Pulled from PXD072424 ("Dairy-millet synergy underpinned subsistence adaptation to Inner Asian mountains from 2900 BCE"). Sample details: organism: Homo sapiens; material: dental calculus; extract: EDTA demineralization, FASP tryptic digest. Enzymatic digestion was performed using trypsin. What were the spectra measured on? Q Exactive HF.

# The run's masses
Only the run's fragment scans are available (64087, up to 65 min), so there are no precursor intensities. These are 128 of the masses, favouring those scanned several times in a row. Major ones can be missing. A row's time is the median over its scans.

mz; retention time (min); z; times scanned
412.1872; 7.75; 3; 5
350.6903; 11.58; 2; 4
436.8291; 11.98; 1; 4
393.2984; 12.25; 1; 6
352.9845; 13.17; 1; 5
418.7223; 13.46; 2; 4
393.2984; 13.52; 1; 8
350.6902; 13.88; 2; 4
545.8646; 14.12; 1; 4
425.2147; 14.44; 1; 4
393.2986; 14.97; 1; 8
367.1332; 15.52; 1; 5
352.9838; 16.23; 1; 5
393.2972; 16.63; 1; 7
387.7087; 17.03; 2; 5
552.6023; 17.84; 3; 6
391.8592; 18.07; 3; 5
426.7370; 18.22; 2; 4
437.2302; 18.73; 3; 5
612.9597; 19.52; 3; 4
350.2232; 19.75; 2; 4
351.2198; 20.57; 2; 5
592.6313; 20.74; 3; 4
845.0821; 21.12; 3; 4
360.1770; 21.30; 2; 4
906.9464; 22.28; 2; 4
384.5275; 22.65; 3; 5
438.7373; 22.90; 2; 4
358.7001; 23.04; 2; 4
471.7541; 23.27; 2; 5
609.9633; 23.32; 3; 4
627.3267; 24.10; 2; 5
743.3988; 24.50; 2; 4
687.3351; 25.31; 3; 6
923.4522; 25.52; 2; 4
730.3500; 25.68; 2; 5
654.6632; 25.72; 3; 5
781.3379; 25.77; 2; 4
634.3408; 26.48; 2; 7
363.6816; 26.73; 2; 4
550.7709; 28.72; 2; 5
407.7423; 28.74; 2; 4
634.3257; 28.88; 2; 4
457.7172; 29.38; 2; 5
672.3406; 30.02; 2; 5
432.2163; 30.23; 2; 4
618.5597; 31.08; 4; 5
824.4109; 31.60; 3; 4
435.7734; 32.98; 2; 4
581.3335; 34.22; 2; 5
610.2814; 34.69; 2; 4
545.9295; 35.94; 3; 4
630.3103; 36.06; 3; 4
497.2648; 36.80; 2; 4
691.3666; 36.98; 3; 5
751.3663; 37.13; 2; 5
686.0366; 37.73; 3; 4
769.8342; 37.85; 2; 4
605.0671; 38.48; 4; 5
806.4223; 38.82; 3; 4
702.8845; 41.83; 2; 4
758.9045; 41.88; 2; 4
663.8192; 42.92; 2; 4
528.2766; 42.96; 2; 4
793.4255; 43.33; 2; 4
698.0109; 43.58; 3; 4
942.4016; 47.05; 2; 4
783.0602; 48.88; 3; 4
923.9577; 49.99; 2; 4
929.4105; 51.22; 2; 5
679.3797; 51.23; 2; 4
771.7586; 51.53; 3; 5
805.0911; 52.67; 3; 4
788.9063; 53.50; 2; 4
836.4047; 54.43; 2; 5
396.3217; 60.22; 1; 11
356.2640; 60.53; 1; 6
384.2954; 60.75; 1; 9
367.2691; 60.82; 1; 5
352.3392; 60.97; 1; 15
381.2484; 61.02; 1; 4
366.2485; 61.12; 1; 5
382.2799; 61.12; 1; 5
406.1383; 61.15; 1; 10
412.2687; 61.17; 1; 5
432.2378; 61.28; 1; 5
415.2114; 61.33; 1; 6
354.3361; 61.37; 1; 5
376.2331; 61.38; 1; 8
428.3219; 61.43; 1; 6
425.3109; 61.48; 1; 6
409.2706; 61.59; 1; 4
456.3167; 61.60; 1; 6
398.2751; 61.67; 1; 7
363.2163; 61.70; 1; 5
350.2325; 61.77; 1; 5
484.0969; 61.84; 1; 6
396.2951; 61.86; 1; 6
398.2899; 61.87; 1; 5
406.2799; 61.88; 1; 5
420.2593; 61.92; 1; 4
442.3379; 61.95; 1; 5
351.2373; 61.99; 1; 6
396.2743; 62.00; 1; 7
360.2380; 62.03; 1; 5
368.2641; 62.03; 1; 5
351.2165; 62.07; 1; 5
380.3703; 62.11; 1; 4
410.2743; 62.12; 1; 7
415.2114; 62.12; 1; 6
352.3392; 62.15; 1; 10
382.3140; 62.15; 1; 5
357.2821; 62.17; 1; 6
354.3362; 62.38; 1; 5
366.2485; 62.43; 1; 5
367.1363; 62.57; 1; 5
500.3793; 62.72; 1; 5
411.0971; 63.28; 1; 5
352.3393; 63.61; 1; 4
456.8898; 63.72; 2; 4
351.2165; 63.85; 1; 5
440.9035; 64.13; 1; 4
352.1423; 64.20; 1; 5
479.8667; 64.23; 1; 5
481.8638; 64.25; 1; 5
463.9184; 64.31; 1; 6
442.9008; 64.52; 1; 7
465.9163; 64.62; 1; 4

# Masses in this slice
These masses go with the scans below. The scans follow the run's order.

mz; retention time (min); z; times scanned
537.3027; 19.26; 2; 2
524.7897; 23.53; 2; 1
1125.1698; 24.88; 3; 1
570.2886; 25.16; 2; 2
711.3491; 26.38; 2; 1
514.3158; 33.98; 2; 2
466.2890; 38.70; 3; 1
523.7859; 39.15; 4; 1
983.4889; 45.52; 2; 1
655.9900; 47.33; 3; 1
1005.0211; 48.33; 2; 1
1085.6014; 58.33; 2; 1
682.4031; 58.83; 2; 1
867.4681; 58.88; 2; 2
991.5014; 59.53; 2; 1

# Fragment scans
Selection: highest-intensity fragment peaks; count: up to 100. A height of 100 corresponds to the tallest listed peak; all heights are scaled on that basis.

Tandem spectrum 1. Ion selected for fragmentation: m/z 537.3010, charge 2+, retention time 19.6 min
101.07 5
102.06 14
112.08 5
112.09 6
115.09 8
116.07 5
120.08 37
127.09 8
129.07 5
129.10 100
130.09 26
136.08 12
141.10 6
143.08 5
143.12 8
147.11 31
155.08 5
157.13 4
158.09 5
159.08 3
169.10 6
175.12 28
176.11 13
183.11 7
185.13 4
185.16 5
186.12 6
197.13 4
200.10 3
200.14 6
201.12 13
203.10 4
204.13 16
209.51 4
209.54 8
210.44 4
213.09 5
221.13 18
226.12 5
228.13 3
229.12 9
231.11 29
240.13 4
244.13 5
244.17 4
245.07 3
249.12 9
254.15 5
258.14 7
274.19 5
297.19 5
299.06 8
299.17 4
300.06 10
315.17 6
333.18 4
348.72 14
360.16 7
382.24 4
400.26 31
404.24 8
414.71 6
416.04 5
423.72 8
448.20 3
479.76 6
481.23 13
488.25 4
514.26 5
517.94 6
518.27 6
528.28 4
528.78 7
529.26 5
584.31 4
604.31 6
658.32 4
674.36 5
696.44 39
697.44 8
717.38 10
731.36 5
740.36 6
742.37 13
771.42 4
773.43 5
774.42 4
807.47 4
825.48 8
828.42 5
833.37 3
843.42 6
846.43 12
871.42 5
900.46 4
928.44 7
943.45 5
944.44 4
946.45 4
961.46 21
Candidates:
#1 FTEPAKPGVK (0.99)
Fragment matches:
y1: 147.11
y4: 400.26
y7: 696.44
y7++: 348.72
y8: 825.48
b2: 249.12
b6: 674.36
b7: 771.42
b8: 828.42
b8++: 414.71
y1-H2O: 129.10
y1-NH3: 130.09
y4-H2O: 382.24
y8-H2O: 807.47
y8-H2O++: 404.24
b2-H2O: 231.11
b3-H2O: 360.16
a2: 221.13
parent-NH3++: 528.78
PGV internal: 254.15
PAK internal: 297.19
immonium E: 102.06
immonium F: 120.08

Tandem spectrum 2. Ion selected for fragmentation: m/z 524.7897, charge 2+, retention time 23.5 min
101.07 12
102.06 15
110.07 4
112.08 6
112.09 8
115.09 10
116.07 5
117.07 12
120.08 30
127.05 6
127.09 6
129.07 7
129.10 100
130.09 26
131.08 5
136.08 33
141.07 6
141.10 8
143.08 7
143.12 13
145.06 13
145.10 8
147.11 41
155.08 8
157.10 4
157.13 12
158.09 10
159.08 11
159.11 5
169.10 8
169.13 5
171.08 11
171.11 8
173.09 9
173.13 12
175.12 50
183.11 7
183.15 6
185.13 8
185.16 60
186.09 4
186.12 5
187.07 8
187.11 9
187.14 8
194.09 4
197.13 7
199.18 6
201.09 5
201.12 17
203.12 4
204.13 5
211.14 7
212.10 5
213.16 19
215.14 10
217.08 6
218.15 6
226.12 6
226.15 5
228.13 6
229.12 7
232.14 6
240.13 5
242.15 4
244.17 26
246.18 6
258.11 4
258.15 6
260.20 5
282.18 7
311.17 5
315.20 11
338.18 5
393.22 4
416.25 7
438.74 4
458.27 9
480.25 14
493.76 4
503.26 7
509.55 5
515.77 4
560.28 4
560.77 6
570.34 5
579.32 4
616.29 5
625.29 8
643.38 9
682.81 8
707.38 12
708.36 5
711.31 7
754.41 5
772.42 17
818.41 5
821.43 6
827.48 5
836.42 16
Candidates:
#1 IVEGAVSM(ox)VK (0.99)
Fragment matches:
y1: 147.11
y2: 246.18
y3: 393.22
y4: 480.25
y5: 579.32
y7: 707.38
y8: 836.42
b2: 213.16
y1-H2O: 129.10
y1-NH3: 130.09
y4-CH4SO: 416.25
y8-CH4SO: 772.42
y8-H2O: 818.41
a2: 185.16
GAV internal: 228.13
AVS-H2O internal: 240.13
EGA internal: 258.11
AVS internal: 258.15
immonium E: 102.06

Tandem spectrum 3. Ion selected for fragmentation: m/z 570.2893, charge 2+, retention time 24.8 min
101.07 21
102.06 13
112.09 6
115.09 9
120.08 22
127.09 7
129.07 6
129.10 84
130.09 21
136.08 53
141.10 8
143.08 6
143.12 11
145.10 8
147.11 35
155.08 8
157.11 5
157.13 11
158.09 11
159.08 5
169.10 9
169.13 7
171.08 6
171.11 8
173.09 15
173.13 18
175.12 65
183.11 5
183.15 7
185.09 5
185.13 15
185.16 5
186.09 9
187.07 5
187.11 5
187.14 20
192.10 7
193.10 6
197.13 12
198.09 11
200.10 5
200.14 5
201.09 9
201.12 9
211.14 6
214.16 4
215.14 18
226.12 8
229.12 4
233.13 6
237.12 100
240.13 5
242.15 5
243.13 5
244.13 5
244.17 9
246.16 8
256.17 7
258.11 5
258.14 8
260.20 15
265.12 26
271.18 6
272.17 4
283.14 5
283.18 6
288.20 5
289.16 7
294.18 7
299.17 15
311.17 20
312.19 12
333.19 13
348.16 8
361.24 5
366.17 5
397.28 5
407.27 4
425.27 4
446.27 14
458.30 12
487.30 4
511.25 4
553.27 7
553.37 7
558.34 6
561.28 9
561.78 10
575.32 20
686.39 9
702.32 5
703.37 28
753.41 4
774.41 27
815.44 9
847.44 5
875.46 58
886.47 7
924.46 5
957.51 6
Candidates:
#1 TYTAQEISAR (0.99)
Fragment matches:
y1: 175.12
y2: 246.16
y3: 333.19
y4: 446.27
y5: 575.32
y6: 703.37
y7: 774.41
y8: 875.46
b2: 265.12
b3: 366.17
y1-NH3: 158.09
y9-NH3++: 511.25
b3-H2O: 348.16
a2: 237.12
parent-H2O++: 561.28
parent-NH3++: 561.78
immonium Q: 101.07
immonium E: 102.06
immonium R-NH3: 112.09
immonium Y: 136.08

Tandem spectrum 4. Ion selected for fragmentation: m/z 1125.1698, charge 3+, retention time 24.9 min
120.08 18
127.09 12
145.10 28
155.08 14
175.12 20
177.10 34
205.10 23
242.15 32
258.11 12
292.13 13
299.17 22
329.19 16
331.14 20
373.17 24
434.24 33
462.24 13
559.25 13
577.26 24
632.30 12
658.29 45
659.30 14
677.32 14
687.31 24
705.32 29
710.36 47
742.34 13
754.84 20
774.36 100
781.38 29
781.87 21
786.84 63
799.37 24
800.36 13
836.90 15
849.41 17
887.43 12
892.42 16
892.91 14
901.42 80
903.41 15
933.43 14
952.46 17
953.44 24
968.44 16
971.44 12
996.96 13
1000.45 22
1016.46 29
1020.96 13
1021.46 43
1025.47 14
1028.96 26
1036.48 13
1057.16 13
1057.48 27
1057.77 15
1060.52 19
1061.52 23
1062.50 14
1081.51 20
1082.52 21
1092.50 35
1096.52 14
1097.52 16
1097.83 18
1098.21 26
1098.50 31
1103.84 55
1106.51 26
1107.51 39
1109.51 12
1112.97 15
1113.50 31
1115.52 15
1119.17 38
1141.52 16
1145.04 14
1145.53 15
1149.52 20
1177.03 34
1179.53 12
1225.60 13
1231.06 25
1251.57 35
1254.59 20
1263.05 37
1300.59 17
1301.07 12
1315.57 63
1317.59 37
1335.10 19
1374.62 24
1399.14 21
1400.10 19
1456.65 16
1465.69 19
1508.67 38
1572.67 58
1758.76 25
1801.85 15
Candidates: unknown

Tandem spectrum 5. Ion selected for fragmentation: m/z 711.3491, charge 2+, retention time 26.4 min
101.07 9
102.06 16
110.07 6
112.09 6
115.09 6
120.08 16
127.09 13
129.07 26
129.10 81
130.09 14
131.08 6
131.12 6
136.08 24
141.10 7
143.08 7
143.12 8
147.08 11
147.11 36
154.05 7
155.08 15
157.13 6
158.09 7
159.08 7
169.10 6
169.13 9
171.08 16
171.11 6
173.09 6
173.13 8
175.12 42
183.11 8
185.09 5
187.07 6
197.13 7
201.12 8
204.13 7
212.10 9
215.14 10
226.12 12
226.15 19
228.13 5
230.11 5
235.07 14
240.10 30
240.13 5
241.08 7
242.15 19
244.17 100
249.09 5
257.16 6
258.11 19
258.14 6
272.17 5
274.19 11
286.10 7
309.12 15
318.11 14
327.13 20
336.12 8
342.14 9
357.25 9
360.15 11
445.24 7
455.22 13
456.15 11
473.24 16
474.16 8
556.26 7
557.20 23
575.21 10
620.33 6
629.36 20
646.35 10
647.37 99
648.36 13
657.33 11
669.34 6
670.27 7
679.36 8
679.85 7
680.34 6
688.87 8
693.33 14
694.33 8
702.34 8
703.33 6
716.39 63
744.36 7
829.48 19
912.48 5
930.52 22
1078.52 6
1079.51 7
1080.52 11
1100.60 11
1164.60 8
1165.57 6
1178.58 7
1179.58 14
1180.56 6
Candidates:
#1 EQSM(ox)TISGGSALPK (0.99)
Fragment matches:
y1: 147.11
y2: 244.17
y3: 357.25
y7: 629.36
y8: 716.39
y9: 829.48
y10: 930.52
y12: 1164.60
b2: 258.11
y1-H2O: 129.10
y1-NH3: 130.09
y2-H2O: 226.15
y12-CH4SO: 1100.60
b2-H2O: 240.10
b2-NH3: 241.08
b3-H2O: 327.13
b4-H2O: 474.16
b5-H2O: 575.21
a1: 102.06
a2: 230.11
parent-H2O++: 702.34
ISG-H2O internal: 240.13
ISG internal: 258.14
SM(ox)T-H2O internal: 318.11
SM(ox)T internal: 336.12
immonium Q: 101.07

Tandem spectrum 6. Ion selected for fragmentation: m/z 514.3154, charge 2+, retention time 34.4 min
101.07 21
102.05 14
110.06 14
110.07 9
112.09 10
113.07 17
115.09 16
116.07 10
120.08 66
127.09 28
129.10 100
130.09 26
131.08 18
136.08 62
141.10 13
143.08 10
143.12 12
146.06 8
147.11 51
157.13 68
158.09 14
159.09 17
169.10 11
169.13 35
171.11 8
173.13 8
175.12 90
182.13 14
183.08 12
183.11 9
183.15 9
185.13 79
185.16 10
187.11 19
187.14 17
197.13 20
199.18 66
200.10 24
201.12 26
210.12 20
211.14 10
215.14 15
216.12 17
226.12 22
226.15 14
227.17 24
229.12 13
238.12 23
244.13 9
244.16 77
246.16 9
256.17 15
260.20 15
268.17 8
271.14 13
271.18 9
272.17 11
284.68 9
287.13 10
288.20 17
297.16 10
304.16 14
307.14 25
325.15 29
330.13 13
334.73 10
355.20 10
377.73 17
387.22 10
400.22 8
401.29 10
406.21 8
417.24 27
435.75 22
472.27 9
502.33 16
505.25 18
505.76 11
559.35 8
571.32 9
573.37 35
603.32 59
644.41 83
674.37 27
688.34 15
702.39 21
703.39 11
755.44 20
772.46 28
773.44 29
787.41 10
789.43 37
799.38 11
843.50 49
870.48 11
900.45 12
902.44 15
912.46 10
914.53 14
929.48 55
Candidates:
#1 LAAQAATLLR (0.99)
Fragment matches:
y1: 175.12
y2: 288.20
y3: 401.29
y4: 502.33
y5: 573.37
y6: 644.41
y7: 772.46
y8: 843.50
y9: 914.53
b2: 185.13
b3: 256.17
y1-NH3: 158.09
y2-NH3: 271.18
y7-NH3: 755.44
y7-H2O++: 377.73
a2: 157.13
AAT-H2O internal: 226.12
AAT internal: 244.13
AAQ internal: 271.14
immonium Q: 101.07
immonium R-NH3: 112.09

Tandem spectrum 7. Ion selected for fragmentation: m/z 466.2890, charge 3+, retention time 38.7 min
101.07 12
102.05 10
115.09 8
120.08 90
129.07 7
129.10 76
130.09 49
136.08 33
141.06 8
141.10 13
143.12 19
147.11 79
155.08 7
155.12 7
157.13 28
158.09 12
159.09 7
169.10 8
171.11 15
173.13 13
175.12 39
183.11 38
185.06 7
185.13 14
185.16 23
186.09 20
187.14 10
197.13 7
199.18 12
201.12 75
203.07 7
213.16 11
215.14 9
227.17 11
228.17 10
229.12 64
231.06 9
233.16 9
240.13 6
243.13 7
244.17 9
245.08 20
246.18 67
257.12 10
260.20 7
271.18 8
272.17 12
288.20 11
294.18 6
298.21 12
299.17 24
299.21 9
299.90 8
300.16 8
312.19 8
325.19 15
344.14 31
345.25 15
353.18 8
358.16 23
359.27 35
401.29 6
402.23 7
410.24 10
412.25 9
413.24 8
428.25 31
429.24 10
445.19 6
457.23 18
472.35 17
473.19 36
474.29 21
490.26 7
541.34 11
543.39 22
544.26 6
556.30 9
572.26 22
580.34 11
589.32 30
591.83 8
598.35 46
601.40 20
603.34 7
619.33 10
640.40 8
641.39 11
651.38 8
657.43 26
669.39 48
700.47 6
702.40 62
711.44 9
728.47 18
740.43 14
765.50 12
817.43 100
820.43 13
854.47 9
Candidates:
#1 KGIELGAANALLVK (0.99)
Fragment matches:
y1: 147.11
y2: 246.18
y3: 359.27
y4: 472.35
y5: 543.39
y6: 657.43
y7: 728.47
b3: 299.21
b4: 428.25
b5: 541.34
b5++: 271.18
b6: 598.35
b7: 669.39
b8: 740.43
b9: 854.47
y1-H2O: 129.10
y1-NH3: 130.09
y2-H2O: 228.17
y6-NH3: 640.40
y7-NH3: 711.44
b2-NH3: 169.10
b3-H2O++: 141.10
b4-H2O: 410.24
b6-H2O: 580.34
b7-H2O: 651.38
a7: 641.39
AAN internal: 257.12
ALL internal: 298.21
NAL internal: 299.17
GIE internal: 300.16
GIEL internal: 413.24
immonium E: 102.05

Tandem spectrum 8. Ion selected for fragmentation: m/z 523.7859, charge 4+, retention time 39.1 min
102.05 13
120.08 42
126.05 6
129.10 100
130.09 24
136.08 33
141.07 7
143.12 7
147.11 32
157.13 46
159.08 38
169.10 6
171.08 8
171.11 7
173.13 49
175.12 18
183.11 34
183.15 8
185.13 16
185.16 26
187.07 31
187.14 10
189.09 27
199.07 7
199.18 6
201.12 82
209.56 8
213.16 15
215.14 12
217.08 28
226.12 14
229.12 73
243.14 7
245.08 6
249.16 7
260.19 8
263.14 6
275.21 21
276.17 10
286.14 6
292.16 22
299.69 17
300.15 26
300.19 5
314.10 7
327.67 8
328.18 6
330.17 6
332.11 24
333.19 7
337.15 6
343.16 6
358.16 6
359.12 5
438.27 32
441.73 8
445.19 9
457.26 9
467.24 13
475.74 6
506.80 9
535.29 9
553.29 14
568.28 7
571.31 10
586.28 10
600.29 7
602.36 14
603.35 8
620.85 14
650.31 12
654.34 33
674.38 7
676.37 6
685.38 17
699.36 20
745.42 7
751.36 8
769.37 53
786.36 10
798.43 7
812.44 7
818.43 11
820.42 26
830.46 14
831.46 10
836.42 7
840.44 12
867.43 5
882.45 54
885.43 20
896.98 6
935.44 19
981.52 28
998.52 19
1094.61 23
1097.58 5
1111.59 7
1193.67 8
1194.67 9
Candidates:
#1 IDALN(deam)ENKVLVLDTDYKK (0.55)
#2 IDALNEN(deam)KVLVLDTDYKK (0.40)
Fragment matches for the leading candidate:
y1: 147.11
y2: 275.21
y3: 438.27
y4: 553.29
y5: 654.34
y5++: 327.67
y6: 769.37
y7: 882.45
y7++: 441.73
y8: 981.52
y9: 1094.61
y10: 1193.67
y14++: 840.44
y15++: 896.98
b2: 229.12
b3: 300.15
b9: 998.52
b10: 1111.59
y1-H2O: 129.10
y1-NH3: 130.09
y4-H2O: 535.29
y6-H2O: 751.36
a2: 201.12
DTD-H2O internal: 314.10
VLD internal: 328.18
LDT internal: 330.17
DTD internal: 332.11
N(deam)EN internal: 359.12
LDTD internal: 445.19
immonium E: 102.05
immonium Y: 136.08
y10 M+1: 1194.67

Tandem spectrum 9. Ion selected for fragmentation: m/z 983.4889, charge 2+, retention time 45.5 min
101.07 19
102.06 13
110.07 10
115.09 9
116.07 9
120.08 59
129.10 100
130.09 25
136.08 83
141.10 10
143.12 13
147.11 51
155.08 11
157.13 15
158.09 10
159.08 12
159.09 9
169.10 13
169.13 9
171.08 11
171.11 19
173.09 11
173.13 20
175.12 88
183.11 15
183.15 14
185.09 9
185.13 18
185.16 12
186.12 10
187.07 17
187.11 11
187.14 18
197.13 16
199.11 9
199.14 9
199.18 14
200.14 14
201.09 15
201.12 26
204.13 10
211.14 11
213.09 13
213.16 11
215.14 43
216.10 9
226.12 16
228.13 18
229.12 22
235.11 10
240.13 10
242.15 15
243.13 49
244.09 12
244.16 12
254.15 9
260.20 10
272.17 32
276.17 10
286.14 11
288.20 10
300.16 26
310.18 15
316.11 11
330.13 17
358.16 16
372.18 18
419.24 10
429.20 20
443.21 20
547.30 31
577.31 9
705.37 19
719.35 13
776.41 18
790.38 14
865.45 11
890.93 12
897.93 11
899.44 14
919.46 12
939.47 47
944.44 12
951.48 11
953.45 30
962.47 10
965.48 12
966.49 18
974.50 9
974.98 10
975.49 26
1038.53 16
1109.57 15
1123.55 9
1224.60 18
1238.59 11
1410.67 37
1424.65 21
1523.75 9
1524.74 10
Candidates:
#1 IEEALGEDAVYAGASAFPR (0.90)
Fragment matches:
y1: 175.12
y2: 272.17
y3: 419.24
y5: 577.31
y7: 705.37
y8: 776.41
y9: 939.47
y10: 1038.53
y11: 1109.57
y12: 1224.60
y14: 1410.67
y15: 1523.75
b2: 243.13
b3: 372.18
b4: 443.21
y1-NH3: 158.09
a2: 215.14
GAS internal: 216.10
ALG internal: 242.15
DAV internal: 286.14
LGE internal: 300.16
EDA internal: 316.11
EEA internal: 330.13
immonium E: 102.06
immonium F: 120.08
immonium Y: 136.08
y15 M+1: 1524.74

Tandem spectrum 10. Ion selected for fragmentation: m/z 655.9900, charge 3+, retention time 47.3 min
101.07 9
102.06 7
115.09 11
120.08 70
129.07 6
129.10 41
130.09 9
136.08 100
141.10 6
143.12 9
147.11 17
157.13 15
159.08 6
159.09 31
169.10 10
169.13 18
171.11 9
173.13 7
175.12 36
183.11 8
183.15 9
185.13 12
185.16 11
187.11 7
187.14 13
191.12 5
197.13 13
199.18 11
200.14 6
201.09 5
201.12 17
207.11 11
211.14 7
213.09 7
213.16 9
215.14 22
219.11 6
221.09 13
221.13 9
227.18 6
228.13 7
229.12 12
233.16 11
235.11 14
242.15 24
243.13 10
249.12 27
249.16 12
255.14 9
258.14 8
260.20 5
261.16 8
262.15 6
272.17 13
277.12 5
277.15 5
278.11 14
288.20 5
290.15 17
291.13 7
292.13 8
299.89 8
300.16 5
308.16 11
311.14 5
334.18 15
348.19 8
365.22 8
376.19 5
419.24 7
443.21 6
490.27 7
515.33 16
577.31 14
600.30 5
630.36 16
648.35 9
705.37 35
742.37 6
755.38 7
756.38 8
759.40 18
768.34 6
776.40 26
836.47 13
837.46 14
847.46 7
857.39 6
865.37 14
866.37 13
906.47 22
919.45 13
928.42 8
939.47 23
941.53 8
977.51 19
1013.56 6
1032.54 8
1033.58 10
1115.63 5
The same neutral mass as scan 9, at another charge, but 2 min later. The peaks in common include that scan's b4, y1, y2, y3, y5, y7, y8 and y9.
Candidates:
#1 IEEALGEDAVYAGASAFPR (0.99)
Fragment matches:
y1: 175.12
y2: 272.17
y3: 419.24
y4: 490.27
y5: 577.31
y6: 648.35
y7: 705.37
y8: 776.40
y9: 939.47
b2: 243.13
b4: 443.21
b7: 742.37
b8: 857.39
b9: 928.42
y2-NH3: 255.14
a2: 215.14
ALG internal: 242.15
YAG internal: 292.13
LGE internal: 300.16
AVY internal: 334.18
immonium E: 102.06
immonium F: 120.08
immonium Y: 136.08

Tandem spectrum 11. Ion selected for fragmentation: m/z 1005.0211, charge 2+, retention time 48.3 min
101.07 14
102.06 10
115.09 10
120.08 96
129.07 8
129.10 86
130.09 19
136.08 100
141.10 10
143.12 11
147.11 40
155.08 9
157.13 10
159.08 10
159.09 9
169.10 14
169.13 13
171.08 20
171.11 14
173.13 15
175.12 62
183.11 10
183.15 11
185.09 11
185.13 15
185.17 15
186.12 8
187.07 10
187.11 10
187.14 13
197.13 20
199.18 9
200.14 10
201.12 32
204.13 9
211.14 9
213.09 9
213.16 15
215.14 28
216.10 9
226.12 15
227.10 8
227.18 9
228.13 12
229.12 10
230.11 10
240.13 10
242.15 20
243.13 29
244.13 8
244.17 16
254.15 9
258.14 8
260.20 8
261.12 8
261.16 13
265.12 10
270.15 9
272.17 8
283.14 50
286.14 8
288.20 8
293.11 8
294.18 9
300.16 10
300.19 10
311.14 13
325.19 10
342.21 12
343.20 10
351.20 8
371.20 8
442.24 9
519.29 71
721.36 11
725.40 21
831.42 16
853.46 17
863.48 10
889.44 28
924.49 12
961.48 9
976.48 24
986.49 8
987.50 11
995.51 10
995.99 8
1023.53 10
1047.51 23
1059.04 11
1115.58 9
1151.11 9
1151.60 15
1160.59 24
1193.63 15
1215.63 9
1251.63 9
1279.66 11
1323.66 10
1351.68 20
Candidates:
#1 GALEYTTIIASPASDPAGFK (0.99)
Fragment matches:
y1: 147.11
y2: 294.18
y3: 351.20
y5: 519.29
y7: 721.36
y9: 889.44
y10: 976.48
y11: 1047.51
y12: 1160.59
b2: 129.07
b3: 242.15
b4: 371.20
y1-H2O: 129.10
y1-NH3: 130.09
b8-H2O: 831.42
a2: 101.07
a4: 343.20
PAG internal: 226.12
immonium E: 102.06
immonium F: 120.08
immonium Y: 136.08

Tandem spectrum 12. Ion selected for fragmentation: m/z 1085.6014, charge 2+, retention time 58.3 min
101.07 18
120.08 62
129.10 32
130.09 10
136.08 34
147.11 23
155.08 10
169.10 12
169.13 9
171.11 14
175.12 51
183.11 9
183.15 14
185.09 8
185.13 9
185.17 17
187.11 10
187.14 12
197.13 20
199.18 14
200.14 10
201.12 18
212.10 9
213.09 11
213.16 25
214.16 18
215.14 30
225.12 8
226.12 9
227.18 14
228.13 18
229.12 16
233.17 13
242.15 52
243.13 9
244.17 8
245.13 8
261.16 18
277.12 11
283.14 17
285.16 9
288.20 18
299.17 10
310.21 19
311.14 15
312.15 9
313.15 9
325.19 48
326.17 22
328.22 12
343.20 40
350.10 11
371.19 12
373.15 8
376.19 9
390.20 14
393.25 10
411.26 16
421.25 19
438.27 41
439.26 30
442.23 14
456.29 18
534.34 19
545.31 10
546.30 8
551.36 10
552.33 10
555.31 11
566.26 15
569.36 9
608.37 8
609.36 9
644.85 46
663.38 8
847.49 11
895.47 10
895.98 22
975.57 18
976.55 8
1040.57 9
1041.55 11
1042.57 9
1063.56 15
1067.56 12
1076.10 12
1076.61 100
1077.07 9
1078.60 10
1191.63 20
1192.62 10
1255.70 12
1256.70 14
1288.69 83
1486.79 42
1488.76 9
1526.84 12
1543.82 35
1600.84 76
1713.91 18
Candidates:
#1 QLTLLGGPTPN(deam)TGAALEFVLR selected as M+1 (0.90)
Fragment matches:
y1: 175.12
y2: 288.20
y4: 534.34
y5: 663.38
y9: 975.57
y10: 1076.61
y11: 1191.63
y12: 1288.69
y12++: 644.85
y14: 1486.79
y15: 1543.82
y16: 1600.84
y17: 1713.91
b2: 242.15
b3: 343.20
b4: 456.29
b5: 569.36
b2-NH3: 225.12
b3-H2O: 325.19
b3-NH3: 326.17
b4-H2O: 438.27
b4-NH3: 439.26
b5-H2O: 551.36
b6-H2O: 608.37
b6-NH3: 609.36
a1: 101.07
a2: 214.16
parent-H2O++: 1076.10
GP internal: 155.08
LG internal: 171.11
PN(deam)-CO internal: 185.09
AL internal: 185.13
VL-CO internal: 185.17
LT-CO internal: 187.14
LT-H2O internal: 197.13
LL-CO internal: 199.18
GGP internal: 212.10
PN(deam) internal: 213.09
VL internal: 213.16
LT internal: 215.14
LL internal: 227.18
LGG internal: 228.13
LE internal: 243.13
EF internal: 277.12
LTL-H2O internal: 310.21
GGPT internal: 313.15
LTL internal: 328.22
EFV internal: 376.19
LEF internal: 390.20
immonium F: 120.08

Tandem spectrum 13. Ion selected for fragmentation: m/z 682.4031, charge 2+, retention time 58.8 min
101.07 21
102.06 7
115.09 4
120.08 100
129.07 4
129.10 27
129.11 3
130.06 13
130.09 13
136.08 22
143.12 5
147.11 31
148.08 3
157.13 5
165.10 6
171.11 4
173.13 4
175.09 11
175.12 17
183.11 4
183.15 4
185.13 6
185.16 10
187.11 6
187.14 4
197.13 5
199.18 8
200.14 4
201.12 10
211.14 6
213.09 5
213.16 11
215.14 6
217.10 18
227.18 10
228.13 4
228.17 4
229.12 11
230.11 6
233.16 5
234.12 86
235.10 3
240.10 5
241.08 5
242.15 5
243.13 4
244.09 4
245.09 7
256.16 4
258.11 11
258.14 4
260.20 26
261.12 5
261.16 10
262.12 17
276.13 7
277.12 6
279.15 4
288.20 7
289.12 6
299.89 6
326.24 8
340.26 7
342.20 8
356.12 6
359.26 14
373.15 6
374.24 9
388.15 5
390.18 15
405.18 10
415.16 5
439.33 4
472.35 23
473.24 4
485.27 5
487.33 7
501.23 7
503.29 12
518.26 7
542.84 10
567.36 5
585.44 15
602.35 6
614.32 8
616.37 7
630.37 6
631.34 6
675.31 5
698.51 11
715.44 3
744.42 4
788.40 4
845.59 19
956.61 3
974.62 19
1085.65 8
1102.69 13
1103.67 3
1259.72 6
Candidates:
#1 NFQEFLILVIK (0.99)
Fragment matches:
y1: 147.11
y2: 260.20
y3: 359.26
y4: 472.35
y5: 585.44
y6: 698.51
y7: 845.59
y8: 974.62
y9: 1102.69
b2: 262.12
b3: 390.18
y1-H2O: 129.10
y1-NH3: 130.09
y8-H2O: 956.61
y9-NH3: 1085.65
y9-H2O++: 542.84
y10-H2O++: 616.37
b2-NH3: 245.09
b3-NH3: 373.15
a2: 234.12
LV-CO internal: 185.16
LI-CO internal: 199.18
LV internal: 213.16
LI internal: 227.18
QE-CO internal: 230.11
FL-CO internal: 233.16
QE-H2O internal: 240.10
QE internal: 258.11
FL internal: 261.16
FQ internal: 276.13
EF internal: 277.12
ILV internal: 326.24
LIL internal: 340.26
FLI internal: 374.24
FQE internal: 405.18
LILV internal: 439.33
FLIL internal: 487.33
EFLI internal: 503.29
QEFL internal: 518.26
immonium Q: 101.07
immonium E: 102.06
immonium F: 120.08

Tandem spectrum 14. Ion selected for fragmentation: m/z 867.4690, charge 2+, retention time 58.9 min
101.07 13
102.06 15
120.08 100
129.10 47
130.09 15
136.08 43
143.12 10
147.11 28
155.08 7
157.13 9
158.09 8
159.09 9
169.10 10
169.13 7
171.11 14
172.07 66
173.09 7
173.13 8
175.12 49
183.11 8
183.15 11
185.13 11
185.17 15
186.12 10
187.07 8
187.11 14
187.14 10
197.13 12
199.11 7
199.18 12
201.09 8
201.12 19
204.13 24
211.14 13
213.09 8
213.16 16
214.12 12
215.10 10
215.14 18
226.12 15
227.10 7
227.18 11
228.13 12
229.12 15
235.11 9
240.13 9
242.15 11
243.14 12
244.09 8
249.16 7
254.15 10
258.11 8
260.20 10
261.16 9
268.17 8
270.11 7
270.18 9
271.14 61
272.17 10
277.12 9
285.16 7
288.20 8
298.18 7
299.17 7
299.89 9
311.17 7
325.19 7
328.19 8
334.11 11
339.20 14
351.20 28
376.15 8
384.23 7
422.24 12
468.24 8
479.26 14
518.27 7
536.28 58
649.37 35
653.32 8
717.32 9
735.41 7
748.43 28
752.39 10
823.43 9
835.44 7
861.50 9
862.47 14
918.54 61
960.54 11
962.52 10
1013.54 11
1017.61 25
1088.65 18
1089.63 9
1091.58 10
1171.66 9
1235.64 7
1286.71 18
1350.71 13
Candidates:
#1 GNVIDM(ox)AVGVIIGGAFGK (0.98)
Fragment matches:
y1: 147.11
y2: 204.13
y3: 351.20
y4: 422.24
y5: 479.26
y6: 536.28
y7: 649.37
y10: 918.54
y11: 1017.61
y12: 1088.65
y14: 1350.71
b2: 172.07
b3: 271.14
b4: 384.23
b7: 717.32
y1-H2O: 129.10
y1-NH3: 130.09
y2-H2O: 186.12
y2-NH3: 187.11
y14-CH4SO: 1286.71
b7-CH4SO: 653.32
b8-CH4SO: 752.39
AVG internal: 228.13
GVI internal: 270.18
IGGA internal: 299.17
VID internal: 328.19
DM(ox)A internal: 334.11
IDM(ox) internal: 376.15
immonium F: 120.08

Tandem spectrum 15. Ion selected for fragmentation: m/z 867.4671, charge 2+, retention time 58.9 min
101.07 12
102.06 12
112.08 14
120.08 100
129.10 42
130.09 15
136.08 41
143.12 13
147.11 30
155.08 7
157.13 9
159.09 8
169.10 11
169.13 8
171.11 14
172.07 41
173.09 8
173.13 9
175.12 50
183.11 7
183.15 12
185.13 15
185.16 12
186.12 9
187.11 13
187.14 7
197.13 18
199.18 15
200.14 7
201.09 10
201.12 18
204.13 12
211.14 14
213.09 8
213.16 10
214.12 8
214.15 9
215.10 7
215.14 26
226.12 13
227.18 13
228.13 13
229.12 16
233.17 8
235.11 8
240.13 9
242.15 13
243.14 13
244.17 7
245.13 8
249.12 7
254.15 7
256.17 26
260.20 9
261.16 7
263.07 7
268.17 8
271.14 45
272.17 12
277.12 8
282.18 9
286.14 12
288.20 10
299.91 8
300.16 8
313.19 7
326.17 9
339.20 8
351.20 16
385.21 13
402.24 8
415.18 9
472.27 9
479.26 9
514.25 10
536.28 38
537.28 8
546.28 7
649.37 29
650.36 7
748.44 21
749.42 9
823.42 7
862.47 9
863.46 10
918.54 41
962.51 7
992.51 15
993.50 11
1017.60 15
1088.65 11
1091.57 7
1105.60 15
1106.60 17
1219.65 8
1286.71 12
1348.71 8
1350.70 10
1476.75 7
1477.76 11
Same precursor as scan 14 and at about the same time. Shared peaks include that scan's y3, y5, y6, y7, y10, y11, y12 and y14.
Candidates:
#1 GNVIDM(ox)AVGVIIGGAFGK (0.98)
Fragment matches:
y1: 147.11
y2: 204.13
y3: 351.20
y5: 479.26
y6: 536.28
y7: 649.37
y10: 918.54
y11: 1017.60
y12: 1088.65
y14: 1350.70
b2: 172.07
b3: 271.14
y1-H2O: 129.10
y1-NH3: 130.09
y2-H2O: 186.12
y2-NH3: 187.11
y14-CH4SO: 1286.71
AVG internal: 228.13
VGV internal: 256.17
immonium F: 120.08

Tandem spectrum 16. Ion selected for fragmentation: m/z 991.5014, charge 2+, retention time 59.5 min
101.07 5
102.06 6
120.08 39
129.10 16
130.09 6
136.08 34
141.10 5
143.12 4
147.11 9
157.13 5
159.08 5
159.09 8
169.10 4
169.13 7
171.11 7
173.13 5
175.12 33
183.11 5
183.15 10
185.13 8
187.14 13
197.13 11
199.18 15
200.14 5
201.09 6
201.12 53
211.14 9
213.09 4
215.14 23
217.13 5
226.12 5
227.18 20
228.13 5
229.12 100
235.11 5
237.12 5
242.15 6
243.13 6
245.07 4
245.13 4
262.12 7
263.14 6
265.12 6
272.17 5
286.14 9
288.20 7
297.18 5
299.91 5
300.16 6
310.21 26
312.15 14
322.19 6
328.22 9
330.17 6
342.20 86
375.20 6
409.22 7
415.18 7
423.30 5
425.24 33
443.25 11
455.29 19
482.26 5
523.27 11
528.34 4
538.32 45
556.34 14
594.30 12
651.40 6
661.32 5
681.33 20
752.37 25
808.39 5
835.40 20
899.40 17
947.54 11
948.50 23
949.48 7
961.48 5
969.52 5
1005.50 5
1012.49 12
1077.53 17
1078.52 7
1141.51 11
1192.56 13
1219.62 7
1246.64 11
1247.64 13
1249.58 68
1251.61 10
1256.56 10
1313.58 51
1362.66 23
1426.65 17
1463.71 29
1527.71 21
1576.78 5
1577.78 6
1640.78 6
Candidates:
#1 DILLTIGN(deam)EIM(ox)ASANSFR (0.98)
Fragment matches:
y1: 175.12
y2: 322.19
y3: 409.22
y4: 523.27
y5: 594.30
y6: 681.33
y7: 752.37
y8: 899.40
y9: 1012.49
y11: 1256.56
y12: 1313.58
y13: 1426.65
y14: 1527.71
y15: 1640.78
b2: 229.12
b3: 342.20
b4: 455.29
b5: 556.34
y8-CH4SO: 835.40
y10-CH4SO: 1077.53
y11-CH4SO: 1192.56
y12-CH4SO: 1249.58
y13-CH4SO: 1362.66
y14-CH4SO: 1463.71
b5-H2O: 538.32
b6-H2O: 651.40
a2: 201.12
a5: 528.34
IG-CO internal: 143.12
AS internal: 159.08
IG internal: 171.11
LT-CO internal: 187.14
LT-H2O internal: 197.13
IL-CO internal: 199.18
LT internal: 215.14
IL internal: 227.18
SF internal: 235.11
EI internal: 243.13
IGN(deam) internal: 286.14
LLT-H2O internal: 310.21
LLT internal: 328.22
IGN(deam)E internal: 415.18
immonium E: 102.06
immonium F: 120.08

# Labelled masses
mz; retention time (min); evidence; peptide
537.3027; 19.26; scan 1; FTEPAKPGVK
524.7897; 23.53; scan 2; IVEGAVSM(ox)VK
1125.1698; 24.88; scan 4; unknown
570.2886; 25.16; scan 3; TYTAQEISAR
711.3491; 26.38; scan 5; EQSM(ox)TISGGSALPK
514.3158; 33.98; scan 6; LAAQAATLLR
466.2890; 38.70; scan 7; KGIELGAANALLVK
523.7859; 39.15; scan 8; IDALN(deam)ENKVLVLDTDYKK (site uncertain)
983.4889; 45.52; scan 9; IEEALGEDAVYAGASAFPR
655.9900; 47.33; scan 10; IEEALGEDAVYAGASAFPR
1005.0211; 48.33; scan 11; GALEYTTIIASPASDPAGFK
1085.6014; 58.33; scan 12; QLTLLGGPTPN(deam)TGAALEFVLR selected as M+1
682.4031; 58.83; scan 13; NFQEFLILVIK
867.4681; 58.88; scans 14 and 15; GNVIDM(ox)AVGVIIGGAFGK
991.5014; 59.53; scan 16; DILLTIGN(deam)EIM(ox)ASANSFR